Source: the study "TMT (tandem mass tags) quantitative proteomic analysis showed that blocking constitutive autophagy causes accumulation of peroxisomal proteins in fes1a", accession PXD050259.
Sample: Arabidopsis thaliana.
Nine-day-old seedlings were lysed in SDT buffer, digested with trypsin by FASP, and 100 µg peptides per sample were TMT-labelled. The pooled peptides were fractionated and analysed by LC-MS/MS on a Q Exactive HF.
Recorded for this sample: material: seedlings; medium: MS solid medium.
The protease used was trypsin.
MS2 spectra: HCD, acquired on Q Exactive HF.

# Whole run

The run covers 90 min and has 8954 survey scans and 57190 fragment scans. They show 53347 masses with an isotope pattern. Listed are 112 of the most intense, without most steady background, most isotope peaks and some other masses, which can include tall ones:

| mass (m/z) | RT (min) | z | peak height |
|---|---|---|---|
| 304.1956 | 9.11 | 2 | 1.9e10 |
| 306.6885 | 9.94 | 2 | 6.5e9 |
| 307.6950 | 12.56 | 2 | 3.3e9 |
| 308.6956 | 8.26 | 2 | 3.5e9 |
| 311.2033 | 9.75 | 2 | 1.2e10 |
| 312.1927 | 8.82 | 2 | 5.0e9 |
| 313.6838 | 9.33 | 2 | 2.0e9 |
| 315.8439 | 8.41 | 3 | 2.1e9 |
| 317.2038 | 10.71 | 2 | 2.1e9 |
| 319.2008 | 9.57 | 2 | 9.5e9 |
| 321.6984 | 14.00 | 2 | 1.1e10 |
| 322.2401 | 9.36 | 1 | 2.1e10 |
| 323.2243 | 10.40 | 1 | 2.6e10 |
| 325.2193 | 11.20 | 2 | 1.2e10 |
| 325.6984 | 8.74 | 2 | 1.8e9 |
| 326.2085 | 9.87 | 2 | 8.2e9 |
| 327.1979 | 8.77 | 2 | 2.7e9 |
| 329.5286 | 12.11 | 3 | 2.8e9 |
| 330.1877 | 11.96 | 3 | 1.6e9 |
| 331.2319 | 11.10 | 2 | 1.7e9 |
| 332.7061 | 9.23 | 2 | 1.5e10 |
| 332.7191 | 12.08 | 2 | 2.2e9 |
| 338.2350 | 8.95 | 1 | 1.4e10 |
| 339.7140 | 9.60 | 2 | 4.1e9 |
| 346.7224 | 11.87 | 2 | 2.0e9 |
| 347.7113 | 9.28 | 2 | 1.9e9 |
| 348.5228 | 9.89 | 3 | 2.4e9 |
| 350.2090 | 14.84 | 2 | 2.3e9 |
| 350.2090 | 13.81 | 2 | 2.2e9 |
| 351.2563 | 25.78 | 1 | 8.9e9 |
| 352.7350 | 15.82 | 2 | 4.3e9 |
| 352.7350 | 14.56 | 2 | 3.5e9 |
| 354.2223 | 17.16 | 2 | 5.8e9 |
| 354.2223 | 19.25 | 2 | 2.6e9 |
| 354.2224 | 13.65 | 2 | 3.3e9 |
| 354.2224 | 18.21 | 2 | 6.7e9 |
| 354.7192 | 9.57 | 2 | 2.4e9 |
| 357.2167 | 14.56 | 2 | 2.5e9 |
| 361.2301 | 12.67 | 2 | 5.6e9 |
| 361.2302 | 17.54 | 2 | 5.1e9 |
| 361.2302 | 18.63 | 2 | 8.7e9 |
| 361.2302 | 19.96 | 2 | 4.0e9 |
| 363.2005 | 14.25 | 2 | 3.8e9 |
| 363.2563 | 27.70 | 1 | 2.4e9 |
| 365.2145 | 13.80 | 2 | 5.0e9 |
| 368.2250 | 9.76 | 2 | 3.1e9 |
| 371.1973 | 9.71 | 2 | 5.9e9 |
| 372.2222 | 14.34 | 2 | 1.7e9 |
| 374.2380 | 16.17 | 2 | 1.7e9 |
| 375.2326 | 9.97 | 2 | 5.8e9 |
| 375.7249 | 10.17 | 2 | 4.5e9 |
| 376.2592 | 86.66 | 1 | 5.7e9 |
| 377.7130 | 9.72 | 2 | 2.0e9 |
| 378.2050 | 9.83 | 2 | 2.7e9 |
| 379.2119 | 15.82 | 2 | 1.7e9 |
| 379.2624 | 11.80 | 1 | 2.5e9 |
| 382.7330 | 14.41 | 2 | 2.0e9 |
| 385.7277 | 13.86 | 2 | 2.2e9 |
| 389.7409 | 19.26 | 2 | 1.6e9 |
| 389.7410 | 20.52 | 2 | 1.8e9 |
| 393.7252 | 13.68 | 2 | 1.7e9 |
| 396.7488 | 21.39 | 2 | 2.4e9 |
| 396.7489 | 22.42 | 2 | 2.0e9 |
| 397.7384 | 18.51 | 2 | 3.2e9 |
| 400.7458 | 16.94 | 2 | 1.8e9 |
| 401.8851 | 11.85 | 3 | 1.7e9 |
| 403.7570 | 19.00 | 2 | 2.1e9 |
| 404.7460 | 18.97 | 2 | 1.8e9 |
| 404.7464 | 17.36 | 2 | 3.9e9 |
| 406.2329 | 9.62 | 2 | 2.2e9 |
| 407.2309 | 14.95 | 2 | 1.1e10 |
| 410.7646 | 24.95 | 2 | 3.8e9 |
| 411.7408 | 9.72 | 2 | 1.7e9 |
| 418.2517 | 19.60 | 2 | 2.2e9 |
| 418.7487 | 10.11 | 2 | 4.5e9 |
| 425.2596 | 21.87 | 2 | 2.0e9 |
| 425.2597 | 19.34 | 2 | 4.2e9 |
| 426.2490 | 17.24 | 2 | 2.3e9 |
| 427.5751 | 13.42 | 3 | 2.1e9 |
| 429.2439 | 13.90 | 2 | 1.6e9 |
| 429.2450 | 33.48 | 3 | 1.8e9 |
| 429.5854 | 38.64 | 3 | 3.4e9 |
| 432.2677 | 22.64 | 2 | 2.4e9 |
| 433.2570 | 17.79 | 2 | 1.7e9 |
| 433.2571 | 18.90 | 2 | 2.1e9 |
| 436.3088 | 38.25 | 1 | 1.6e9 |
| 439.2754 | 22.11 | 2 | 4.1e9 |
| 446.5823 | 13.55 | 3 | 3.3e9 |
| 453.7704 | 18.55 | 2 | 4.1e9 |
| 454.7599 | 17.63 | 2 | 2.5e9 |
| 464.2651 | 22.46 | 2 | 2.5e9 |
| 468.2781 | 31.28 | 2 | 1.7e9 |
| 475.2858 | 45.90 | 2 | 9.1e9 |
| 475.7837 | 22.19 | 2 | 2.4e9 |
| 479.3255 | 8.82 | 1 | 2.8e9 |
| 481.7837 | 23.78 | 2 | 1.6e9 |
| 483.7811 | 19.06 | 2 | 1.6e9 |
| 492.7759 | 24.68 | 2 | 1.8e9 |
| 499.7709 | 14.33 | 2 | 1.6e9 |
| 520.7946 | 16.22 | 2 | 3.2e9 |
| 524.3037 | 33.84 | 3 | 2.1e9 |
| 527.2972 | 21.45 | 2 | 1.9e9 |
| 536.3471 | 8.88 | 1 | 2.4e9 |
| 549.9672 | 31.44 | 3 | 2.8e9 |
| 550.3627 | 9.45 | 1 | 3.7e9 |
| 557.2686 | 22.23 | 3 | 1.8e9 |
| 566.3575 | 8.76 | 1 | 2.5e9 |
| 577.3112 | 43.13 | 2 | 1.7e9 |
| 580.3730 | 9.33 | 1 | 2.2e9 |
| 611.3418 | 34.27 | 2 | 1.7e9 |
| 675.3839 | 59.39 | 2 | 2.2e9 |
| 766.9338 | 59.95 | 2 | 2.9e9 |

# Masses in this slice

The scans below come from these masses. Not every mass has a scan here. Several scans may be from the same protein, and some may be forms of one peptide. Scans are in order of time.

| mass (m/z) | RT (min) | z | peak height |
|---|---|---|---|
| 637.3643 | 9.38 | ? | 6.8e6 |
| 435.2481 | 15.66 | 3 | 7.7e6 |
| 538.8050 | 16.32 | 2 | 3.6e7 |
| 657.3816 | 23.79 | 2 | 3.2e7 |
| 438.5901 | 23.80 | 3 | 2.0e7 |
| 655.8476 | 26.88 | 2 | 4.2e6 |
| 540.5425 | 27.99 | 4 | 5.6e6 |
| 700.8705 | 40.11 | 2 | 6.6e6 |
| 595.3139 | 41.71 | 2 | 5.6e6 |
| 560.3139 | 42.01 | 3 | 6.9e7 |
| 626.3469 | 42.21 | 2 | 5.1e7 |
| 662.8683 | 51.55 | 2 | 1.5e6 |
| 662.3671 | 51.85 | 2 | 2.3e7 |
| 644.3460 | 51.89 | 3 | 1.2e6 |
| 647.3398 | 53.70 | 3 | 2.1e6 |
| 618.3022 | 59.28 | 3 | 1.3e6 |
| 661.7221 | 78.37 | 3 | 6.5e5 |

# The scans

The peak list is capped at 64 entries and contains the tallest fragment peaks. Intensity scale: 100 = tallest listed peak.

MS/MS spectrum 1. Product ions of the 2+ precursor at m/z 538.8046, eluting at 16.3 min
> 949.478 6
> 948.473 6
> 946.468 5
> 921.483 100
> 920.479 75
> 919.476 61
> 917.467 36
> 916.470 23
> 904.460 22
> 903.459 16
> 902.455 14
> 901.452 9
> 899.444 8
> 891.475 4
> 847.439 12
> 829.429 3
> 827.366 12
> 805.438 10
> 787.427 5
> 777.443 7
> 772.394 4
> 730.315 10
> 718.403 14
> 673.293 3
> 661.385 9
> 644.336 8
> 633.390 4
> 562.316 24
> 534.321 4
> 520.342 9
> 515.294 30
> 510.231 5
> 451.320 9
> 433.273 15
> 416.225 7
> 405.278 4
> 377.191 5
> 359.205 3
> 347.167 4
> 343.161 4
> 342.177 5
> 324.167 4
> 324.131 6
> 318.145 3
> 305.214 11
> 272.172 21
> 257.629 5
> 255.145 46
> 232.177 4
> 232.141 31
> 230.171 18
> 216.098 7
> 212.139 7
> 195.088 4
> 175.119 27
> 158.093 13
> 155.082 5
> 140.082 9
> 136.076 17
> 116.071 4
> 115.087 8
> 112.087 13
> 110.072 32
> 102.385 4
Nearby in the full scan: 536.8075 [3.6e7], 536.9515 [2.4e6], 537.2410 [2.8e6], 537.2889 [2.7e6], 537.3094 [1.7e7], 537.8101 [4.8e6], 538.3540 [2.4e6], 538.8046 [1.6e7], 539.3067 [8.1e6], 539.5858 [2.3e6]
First choice: [TMTpro]-QEVGSPR (0.99)
Explained peaks: 112.087 imm(R-NH3); 158.093 y1-NH3; 175.119 y1; 255.145 y2-NH3; 272.172 y2; 305.214 cleaved tag; 342.177 y3-NH3; 359.205 y3; 405.278 a1; 416.225 y4; 433.273 b1; 515.294 y5; 534.321 a2; 562.316 b2; 633.390 a3; 644.336 y6; 661.385 b3; 718.403 b4; 777.443 a5; 787.427 b5-H2O; 805.438 b5

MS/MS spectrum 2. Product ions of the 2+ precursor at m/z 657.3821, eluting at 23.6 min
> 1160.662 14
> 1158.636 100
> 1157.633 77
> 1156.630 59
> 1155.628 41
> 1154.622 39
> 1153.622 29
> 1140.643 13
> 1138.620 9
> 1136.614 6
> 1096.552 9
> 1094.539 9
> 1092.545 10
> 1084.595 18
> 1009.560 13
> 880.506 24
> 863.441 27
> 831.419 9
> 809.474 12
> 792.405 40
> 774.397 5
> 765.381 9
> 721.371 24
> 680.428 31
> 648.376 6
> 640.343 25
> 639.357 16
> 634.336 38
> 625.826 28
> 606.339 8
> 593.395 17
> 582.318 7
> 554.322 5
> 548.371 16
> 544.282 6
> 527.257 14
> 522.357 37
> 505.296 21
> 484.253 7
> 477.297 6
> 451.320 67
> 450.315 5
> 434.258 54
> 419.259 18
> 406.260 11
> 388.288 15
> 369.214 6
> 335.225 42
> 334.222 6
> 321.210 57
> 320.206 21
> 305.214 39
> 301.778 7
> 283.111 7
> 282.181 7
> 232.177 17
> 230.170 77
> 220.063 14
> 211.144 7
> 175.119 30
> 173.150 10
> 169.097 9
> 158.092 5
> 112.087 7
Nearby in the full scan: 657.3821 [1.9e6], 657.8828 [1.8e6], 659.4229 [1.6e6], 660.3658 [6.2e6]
First choice: [TMTpro]-EAESAAK[TMTpro] (0.99)
Explained peaks: 305.214 cleaved tag; 406.260 a1; 434.258 b1; 451.320 y1; 477.297 a2; 505.296 b2; 522.357 y2; 593.395 y3; 606.339 a3; 634.336 b3; 648.376 precursor-H2O++; 680.428 y4; 721.371 b4; 774.397 b5-H2O; 792.405 b5; 809.474 y5; 863.441 b6; 880.506 y6

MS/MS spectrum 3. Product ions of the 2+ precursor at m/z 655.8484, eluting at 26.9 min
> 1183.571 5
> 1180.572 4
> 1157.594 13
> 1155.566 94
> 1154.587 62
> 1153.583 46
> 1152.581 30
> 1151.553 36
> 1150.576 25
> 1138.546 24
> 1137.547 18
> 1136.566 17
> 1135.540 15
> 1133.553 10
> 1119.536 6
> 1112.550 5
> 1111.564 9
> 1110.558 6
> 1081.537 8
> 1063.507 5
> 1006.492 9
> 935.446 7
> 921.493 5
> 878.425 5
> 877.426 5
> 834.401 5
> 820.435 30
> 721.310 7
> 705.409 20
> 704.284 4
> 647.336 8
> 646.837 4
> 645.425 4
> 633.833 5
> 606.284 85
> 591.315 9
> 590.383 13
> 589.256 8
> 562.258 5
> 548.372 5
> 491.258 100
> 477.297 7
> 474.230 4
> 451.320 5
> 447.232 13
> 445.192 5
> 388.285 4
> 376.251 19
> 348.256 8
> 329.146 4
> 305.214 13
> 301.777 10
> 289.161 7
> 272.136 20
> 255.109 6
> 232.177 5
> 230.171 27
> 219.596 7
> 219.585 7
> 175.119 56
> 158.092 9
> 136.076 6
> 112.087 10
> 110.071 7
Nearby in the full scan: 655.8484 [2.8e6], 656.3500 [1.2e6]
First choice: [TMTpro]-ATLDDTTNR (0.99)
Explained peaks: 112.087 imm(R-NH3); 158.092 y1-NH3; 175.119 y1; 272.136 y2-NH3; 289.161 y2; 305.214 cleaved tag; 348.256 a1; 376.251 b1; 445.192 int TLDD; 474.230 y4-NH3; 477.297 b2; 491.258 y4; 589.256 y5-NH3; 590.383 b3; 606.284 y5; 646.837 precursor-H2O++; 647.336 precursor-NH3++; 704.284 y6-NH3; 705.409 b4; 721.310 y6; 820.435 b5; 834.401 y7; 921.493 b6; 935.446 y8; 1119.536 b8-NH3; 1136.566 b8

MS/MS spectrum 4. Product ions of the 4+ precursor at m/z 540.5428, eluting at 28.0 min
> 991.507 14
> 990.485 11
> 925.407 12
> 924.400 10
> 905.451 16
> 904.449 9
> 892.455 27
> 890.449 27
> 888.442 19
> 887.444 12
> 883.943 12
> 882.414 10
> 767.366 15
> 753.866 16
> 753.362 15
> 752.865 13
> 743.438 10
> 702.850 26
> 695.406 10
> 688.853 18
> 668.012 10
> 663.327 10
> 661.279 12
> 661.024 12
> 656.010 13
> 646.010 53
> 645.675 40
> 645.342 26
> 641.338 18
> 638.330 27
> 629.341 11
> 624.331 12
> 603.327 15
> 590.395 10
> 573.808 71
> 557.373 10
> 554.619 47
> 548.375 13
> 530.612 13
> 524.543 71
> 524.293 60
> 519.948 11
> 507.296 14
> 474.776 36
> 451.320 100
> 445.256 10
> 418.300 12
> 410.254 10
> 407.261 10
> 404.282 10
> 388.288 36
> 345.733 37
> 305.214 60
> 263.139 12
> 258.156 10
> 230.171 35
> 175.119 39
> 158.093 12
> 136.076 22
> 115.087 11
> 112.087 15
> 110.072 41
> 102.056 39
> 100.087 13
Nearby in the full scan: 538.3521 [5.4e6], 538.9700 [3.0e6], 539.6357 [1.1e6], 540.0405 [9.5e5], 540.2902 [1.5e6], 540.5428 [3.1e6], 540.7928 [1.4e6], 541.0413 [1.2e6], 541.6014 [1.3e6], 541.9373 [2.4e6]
First choice: [TMTpro]-LREGEAADEEM[Oxidation]RK[TMTpro] isolated at M+1 (0.50) or [TMTpro]-IREGEAADEEM[Oxidation]RK[TMTpro] isolated at M+1 (0.50)
The sequence fits with Ile and with Leu.
Explained peaks under the best match: 102.056 imm(E); 112.087 imm(R-NH3); 305.214 cleaved tag; 418.300 b1; 445.256 b5++; 451.320 y1; 524.293 precursor-CH4SO++++; 524.543 precursor-CH4SO++++ iso1; 557.373 b2-NH3; 573.808 b8++; 590.395 y2-NH3; 638.330 b9++; 702.850 b10++; 743.438 b4-NH3; 767.366 b11-H2O++

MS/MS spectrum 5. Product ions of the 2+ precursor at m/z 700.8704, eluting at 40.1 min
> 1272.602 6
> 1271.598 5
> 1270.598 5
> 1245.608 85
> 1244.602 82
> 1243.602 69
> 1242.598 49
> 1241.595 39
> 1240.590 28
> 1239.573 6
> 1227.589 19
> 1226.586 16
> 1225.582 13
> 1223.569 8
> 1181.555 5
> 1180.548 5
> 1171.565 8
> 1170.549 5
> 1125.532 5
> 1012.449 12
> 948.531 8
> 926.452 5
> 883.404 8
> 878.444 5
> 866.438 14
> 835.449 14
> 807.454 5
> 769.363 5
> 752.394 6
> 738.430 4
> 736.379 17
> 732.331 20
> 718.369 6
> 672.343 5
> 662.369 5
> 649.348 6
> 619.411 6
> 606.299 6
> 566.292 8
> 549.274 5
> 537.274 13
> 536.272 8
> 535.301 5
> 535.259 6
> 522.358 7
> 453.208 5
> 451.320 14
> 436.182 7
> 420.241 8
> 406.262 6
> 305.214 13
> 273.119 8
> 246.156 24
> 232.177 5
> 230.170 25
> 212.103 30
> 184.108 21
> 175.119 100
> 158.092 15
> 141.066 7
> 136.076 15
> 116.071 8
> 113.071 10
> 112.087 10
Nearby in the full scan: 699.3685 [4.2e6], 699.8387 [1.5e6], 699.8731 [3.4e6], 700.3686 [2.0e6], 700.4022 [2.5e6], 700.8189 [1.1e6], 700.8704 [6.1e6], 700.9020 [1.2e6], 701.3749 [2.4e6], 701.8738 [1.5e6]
First choice: [TMTpro]-TENSVLYDR (0.99)
Explained peaks: 112.087 imm(R-NH3); 136.076 imm(Y); 158.092 y1-NH3; 175.119 y1; 273.119 y2-NH3; 305.214 cleaved tag; 406.262 b1; 436.182 y3-NH3; 453.208 y3; 535.301 b2; 566.292 y4; 649.348 b3; 718.369 b4-H2O; 736.379 b4; 752.394 y6; 807.454 a5; 835.449 b5; 866.438 y7; 948.531 b6

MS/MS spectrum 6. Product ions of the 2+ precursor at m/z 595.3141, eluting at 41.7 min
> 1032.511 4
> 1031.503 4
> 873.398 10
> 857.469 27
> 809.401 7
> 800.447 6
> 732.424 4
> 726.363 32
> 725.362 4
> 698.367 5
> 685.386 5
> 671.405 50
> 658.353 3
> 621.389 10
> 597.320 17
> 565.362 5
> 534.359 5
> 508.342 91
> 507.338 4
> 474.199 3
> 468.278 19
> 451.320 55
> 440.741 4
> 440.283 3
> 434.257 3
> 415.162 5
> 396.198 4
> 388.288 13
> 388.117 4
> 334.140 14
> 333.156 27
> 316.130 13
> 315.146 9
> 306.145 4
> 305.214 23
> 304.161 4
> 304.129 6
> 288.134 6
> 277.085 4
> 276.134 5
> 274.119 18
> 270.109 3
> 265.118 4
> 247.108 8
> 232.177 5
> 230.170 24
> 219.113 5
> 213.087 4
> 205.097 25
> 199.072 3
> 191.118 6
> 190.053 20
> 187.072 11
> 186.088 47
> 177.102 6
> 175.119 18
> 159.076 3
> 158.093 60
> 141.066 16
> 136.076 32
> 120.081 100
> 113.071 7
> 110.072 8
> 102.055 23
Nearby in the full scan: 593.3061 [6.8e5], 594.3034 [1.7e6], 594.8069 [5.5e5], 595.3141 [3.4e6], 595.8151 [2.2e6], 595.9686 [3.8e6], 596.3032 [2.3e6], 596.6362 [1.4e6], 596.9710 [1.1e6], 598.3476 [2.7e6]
First choice: NAFGEYGK[TMTpro] (0.99)
Explained peaks: 102.055 imm(E); 120.081 imm(F); 136.076 imm(Y); 158.093 a2; 159.076 int GE-CO; 177.102 int FG-CO; 186.088 b2; 187.072 int GE; 191.118 int AF-CO; 205.097 int FG; 219.113 int AF; 276.134 int AFG; 305.214 cleaved tag; 315.146 b3-H2O; 316.130 b3-NH3; 333.156 b3; 334.140 int FGE; 451.320 y1; 508.342 y2; 671.405 y3; 800.447 y4; 857.469 y5

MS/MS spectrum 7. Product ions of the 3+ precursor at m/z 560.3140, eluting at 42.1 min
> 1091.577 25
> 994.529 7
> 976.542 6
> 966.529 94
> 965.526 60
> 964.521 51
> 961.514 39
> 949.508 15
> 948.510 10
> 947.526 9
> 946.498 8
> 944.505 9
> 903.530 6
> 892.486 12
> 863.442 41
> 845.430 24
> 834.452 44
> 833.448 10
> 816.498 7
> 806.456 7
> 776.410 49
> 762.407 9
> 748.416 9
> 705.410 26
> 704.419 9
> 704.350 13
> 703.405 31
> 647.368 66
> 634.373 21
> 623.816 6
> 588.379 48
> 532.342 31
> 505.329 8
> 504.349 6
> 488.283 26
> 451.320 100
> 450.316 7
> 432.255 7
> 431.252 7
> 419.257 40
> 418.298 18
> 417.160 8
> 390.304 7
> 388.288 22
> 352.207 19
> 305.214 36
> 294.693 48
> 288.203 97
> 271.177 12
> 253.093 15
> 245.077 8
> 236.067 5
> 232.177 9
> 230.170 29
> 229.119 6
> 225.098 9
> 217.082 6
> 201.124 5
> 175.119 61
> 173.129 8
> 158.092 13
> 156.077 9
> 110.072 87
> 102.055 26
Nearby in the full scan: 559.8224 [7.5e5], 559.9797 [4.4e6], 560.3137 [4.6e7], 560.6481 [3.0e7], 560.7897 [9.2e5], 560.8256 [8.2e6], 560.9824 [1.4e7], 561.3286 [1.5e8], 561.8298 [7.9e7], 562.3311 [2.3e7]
First choice: [TMTpro]-NLDESIDHK[TMTpro] (0.99)
Explained peaks: 102.055 imm(E); 110.072 imm(H); 294.693 y2++; 305.214 cleaved tag; 352.207 y3++; 419.257 b1; 451.320 y1; 504.349 a2; 532.342 b2; 588.379 y2; 647.368 b3; 703.405 y3; 748.416 a4; 776.410 b4; 845.430 b5-H2O; 863.442 b5; 903.530 y5

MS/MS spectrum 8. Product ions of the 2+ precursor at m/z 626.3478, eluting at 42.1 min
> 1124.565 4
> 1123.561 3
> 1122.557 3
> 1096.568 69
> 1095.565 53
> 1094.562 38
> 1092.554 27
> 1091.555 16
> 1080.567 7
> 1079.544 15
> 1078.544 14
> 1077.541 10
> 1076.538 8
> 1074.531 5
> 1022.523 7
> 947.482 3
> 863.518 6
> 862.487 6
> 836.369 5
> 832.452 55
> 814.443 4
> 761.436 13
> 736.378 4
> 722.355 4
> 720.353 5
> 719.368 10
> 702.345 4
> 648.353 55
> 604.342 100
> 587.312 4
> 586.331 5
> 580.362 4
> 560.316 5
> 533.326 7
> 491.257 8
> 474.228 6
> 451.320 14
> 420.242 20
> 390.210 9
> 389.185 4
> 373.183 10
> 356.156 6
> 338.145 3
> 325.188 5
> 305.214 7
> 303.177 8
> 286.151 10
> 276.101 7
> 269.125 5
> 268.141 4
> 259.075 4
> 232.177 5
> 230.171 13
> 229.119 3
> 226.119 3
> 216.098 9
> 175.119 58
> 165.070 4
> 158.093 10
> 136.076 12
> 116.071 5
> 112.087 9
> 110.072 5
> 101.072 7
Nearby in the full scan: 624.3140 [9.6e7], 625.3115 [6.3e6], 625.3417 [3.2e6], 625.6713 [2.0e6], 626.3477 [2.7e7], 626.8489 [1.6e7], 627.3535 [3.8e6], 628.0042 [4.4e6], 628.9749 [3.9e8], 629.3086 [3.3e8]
First choice: [TMTpro]-DLDITSQR (0.99)
Explained peaks: 101.072 imm(Q); 112.087 imm(R-NH3); 158.093 y1-NH3; 175.119 y1; 216.098 int SQ; 229.119 int LD; 286.151 y2-NH3; 303.177 y2; 305.214 cleaved tag; 373.183 y3-NH3; 390.210 y3; 420.242 b1; 474.228 y4-NH3; 491.257 y4; 533.326 b2; 586.331 y5-H2O; 587.312 y5-NH3; 604.342 y5; 648.353 b3; 702.345 y6-NH3; 719.368 y6; 761.436 b4; 814.443 y7-H2O; 832.452 y7; 862.487 b5

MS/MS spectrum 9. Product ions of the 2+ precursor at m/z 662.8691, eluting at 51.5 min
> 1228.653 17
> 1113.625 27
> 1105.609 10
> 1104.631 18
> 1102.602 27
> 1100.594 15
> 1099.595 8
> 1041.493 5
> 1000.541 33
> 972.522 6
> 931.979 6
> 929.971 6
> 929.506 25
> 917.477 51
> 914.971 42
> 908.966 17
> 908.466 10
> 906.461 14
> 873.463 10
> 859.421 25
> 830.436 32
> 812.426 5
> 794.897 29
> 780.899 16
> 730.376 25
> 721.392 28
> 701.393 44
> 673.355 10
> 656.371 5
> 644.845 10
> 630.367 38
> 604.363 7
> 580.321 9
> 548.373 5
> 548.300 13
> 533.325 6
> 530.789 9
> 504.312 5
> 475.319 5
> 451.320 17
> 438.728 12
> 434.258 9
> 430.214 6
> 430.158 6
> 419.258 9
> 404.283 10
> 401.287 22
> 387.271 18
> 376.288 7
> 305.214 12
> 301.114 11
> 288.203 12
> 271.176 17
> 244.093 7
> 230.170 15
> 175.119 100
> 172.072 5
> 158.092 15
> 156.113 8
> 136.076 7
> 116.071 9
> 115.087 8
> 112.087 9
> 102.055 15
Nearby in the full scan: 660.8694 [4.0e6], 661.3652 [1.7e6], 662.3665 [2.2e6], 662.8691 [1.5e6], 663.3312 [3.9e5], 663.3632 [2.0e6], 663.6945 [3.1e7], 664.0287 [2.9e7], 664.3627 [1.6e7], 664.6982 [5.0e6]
First choice: [TMTpro]-VAEAM[Oxidation]DVLR isolated at M+1 (0.99)
Explained peaks: 102.055 imm(E); 112.087 imm(R-NH3); 158.092 y1-NH3; 175.119 y1; 271.176 y2-NH3; 288.203 y2; 305.214 cleaved tag; 376.288 a1; 387.271 y3; 404.283 b1; 475.319 b2; 604.363 b3; 630.367 precursor-CH4SO++; 656.371 y6-CH4SO; 873.463 b6-CH4SO

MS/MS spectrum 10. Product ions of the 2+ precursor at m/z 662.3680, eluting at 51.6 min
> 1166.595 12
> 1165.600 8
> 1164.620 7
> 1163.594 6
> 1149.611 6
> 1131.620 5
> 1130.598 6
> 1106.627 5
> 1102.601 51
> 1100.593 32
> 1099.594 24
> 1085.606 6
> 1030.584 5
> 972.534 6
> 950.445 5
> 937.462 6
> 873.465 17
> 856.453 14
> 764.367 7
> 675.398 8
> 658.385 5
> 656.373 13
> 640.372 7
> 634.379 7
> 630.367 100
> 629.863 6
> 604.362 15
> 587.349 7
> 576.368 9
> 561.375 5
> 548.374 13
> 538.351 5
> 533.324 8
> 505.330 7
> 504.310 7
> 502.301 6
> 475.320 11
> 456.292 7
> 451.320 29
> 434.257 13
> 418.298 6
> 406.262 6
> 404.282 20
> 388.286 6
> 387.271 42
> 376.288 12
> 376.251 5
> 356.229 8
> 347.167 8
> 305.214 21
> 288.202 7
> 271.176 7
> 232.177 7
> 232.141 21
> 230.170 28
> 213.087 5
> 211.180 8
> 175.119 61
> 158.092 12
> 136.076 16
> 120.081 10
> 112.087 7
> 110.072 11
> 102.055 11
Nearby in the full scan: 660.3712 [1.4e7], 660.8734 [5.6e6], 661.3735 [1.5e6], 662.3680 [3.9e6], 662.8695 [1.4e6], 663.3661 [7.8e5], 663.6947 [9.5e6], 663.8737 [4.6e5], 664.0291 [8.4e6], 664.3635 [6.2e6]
First choice: [TMTpro]-VAEAM[Oxidation]DVLR (0.99)
Explained peaks: 102.055 imm(E); 112.087 imm(R-NH3); 158.092 y1-NH3; 175.119 y1; 271.176 y2-NH3; 288.202 y2; 305.214 cleaved tag; 376.288 a1; 387.271 y3; 404.282 b1; 475.320 b2; 502.301 y4; 576.368 a3; 604.362 b3; 630.367 precursor-CH4SO++; 656.373 y6-CH4SO; 675.398 b4; 856.453 y8-CH4SO; 873.465 b6-CH4SO; 937.462 b6; 972.534 b7-CH4SO; 1149.611 b8

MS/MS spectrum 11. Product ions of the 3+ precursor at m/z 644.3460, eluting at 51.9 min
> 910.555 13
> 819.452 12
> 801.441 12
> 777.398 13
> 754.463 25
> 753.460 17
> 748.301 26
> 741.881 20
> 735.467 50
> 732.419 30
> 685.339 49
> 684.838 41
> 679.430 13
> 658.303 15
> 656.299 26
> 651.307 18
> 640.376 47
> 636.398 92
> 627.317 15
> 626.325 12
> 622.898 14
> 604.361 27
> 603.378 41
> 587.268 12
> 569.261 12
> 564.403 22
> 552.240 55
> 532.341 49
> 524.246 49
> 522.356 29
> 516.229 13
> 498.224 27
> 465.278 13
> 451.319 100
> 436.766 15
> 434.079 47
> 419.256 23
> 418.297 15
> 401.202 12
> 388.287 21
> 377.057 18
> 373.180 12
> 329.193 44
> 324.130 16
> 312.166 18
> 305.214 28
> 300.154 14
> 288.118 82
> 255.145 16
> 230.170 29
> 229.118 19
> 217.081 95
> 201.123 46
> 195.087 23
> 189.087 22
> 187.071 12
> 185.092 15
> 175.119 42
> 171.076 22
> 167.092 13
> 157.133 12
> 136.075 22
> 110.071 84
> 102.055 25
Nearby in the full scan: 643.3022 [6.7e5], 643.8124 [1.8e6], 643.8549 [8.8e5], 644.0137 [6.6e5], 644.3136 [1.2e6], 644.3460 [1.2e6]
First choice: [TMTpro]-NLAESTTDDDLK[TMTpro] isolated at M+1 (0.99)
Explained peaks: 102.055 imm(E); 305.214 cleaved tag; 419.256 b1; 451.319 y1; 532.341 b2; 564.403 y2; 603.378 b3; 679.430 y3; 732.419 b4; 801.441 b5-H2O; 819.452 b5

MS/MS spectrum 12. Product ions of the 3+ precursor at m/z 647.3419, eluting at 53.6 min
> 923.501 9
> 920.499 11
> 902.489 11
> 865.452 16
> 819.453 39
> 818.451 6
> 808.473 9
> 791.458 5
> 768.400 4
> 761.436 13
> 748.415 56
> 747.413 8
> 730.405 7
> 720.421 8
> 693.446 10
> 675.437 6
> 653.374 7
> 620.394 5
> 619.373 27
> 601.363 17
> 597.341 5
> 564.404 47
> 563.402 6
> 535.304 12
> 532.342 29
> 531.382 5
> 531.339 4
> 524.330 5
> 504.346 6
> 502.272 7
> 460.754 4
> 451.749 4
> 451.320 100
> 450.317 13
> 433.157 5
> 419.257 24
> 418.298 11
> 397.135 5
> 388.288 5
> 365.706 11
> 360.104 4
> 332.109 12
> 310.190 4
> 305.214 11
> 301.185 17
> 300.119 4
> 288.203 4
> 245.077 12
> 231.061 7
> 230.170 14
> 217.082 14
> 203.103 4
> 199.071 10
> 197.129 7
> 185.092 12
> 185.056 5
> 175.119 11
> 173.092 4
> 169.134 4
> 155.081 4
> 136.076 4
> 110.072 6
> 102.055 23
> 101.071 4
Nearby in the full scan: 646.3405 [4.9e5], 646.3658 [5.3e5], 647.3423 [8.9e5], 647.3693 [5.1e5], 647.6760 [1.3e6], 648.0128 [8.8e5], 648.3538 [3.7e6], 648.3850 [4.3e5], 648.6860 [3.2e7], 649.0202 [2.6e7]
First choice: [TMTpro]-LLDDEGQPDEHVIR (0.90)
Explained peaks: 101.071 imm(Q); 102.055 imm(E); 110.072 imm(H); 175.119 y1; 288.203 y2; 305.214 cleaved tag; 418.298 b1; 524.330 y4; 531.382 b2; 653.374 y5; 761.436 b4; 768.400 y6; 865.452 y7

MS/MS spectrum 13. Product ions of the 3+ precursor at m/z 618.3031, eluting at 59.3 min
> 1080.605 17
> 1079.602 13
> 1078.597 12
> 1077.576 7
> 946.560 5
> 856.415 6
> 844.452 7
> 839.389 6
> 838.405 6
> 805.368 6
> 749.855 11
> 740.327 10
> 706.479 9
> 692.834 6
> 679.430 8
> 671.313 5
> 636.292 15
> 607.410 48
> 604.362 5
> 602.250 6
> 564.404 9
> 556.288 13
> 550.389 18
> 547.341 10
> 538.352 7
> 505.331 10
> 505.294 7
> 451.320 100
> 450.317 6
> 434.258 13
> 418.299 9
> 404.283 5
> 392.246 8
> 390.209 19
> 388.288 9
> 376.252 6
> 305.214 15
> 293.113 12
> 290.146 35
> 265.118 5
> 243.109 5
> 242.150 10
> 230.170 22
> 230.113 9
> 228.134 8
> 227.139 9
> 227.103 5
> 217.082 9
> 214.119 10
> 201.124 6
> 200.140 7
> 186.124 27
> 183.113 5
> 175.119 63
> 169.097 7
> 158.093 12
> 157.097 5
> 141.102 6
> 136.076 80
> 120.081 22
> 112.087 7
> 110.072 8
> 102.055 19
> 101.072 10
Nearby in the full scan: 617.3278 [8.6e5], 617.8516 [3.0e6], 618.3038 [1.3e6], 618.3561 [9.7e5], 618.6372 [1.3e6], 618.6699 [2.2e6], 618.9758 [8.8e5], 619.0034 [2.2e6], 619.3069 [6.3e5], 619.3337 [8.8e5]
First choice: [Acetyl]-ALQNIGASNRDDAFYR (0.90)
Explained peaks: 101.072 imm(Q); 112.087 imm(R-NH3); 120.081 imm(F); 136.076 imm(Y); 158.093 y1-NH3; 175.119 y1; 227.139 b2; 242.150 int IGA; 556.288 y4; 636.292 y11++; 671.313 y5; 692.834 y12++; 749.855 y13++; 805.368 y14-NH3++

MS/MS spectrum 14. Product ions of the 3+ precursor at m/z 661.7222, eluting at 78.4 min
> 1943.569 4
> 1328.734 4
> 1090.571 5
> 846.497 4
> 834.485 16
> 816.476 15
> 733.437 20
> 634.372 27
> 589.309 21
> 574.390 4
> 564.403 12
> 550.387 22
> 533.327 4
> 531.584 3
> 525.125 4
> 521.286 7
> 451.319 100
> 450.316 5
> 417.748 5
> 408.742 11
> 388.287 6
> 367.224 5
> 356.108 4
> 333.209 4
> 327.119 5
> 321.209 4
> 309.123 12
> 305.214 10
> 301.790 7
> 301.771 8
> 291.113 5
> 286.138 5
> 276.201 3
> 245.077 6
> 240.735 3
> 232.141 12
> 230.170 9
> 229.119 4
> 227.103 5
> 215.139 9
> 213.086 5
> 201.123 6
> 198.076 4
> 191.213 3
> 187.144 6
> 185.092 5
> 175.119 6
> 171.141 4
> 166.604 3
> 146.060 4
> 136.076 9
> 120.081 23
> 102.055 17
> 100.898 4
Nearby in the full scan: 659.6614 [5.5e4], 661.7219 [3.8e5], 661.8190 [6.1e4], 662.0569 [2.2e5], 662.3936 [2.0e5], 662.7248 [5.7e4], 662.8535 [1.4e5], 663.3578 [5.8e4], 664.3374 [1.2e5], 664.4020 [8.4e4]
First choice: [TMTpro]-ESLVTLEEDLVK[TMTpro] (0.99)
Explained peaks: 102.055 imm(E); 187.144 int TL-CO; 201.123 int SL; 215.139 int TL; 229.119 int DL; 245.077 int ED; 305.214 cleaved tag; 451.319 y1; 521.286 b2; 550.387 y2; 634.372 b3; 733.437 b4; 816.476 b5-H2O; 834.485 b5

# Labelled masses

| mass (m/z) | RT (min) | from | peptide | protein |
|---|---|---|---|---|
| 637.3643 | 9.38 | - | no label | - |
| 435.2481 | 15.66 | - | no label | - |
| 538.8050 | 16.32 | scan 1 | [TMTpro]-QEVGSPR | OVA7 |
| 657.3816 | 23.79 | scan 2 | [TMTpro]-EAESAAK[TMTpro] | PAB2 (or a close relative) |
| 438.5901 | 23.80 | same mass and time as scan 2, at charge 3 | [TMTpro]-EAESAAK[TMTpro] | PAB2 (or a close relative) |
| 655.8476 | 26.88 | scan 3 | [TMTpro]-ATLDDTTNR | VTC4 |
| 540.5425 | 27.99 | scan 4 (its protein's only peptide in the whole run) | [TMTpro]-LREGEAADEEM[Oxidation]RK[TMTpro] isolated at M+1 (I or L uncertain) | At1g36730 (rests on one peptide) |
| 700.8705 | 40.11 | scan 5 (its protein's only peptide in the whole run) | [TMTpro]-TENSVLYDR | AAK6 (rests on one peptide) |
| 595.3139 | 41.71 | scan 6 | NAFGEYGK[TMTpro] | PAB2 |
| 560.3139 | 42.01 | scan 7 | [TMTpro]-NLDESIDHK[TMTpro] | PAB2 |
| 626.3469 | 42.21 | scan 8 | [TMTpro]-DLDITSQR | VTC4 |
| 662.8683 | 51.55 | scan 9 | [TMTpro]-VAEAM[Oxidation]DVLR isolated at M+1 | PAB2 |
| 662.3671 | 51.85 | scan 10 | [TMTpro]-VAEAM[Oxidation]DVLR | PAB2 |
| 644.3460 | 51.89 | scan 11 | [TMTpro]-NLAESTTDDDLK[TMTpro] isolated at M+1 | PAB2 |
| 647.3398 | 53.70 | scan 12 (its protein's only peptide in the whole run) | [TMTpro]-LLDDEGQPDEHVIR | NCL (rests on one peptide) |
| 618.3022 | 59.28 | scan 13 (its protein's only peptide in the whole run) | [Acetyl]-ALQNIGASNRDDAFYR | At1g36730 (rests on one peptide) |
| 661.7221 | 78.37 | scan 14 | [TMTpro]-ESLVTLEEDLVK[TMTpro] | OVA7 |

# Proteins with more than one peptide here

- Scans 1 and 14: 2 peptides of Serine--tRNA ligase, chloroplastic/mitochondrial (OVA7, Q8RWT8). These scans cover residues 156-167 and 199-205 of its 514 residues.
- Scans 2, 6, 7, 9, 10 and 11: 5 peptides of Polyadenylate-binding protein 2 (PAB2, P42731). These scans cover residues 130-138, 221-240, 571-577 and 604-612 of its 629 residues. 1 of the peptides could also come from a close relative.
- Scans 3 and 8: 2 peptides of Inositol-phosphate phosphatase (VTC4, Q9M8S8). These scans cover residues 171-179 and 243-250 of its 271 residues.
- Scans 4 and 13: 2 peptides of Probable eukaryotic translation initiation factor 5-1 (At1g36730, Q9C8F1). These scans cover residues 2-17 and 167-179 of its 439 residues.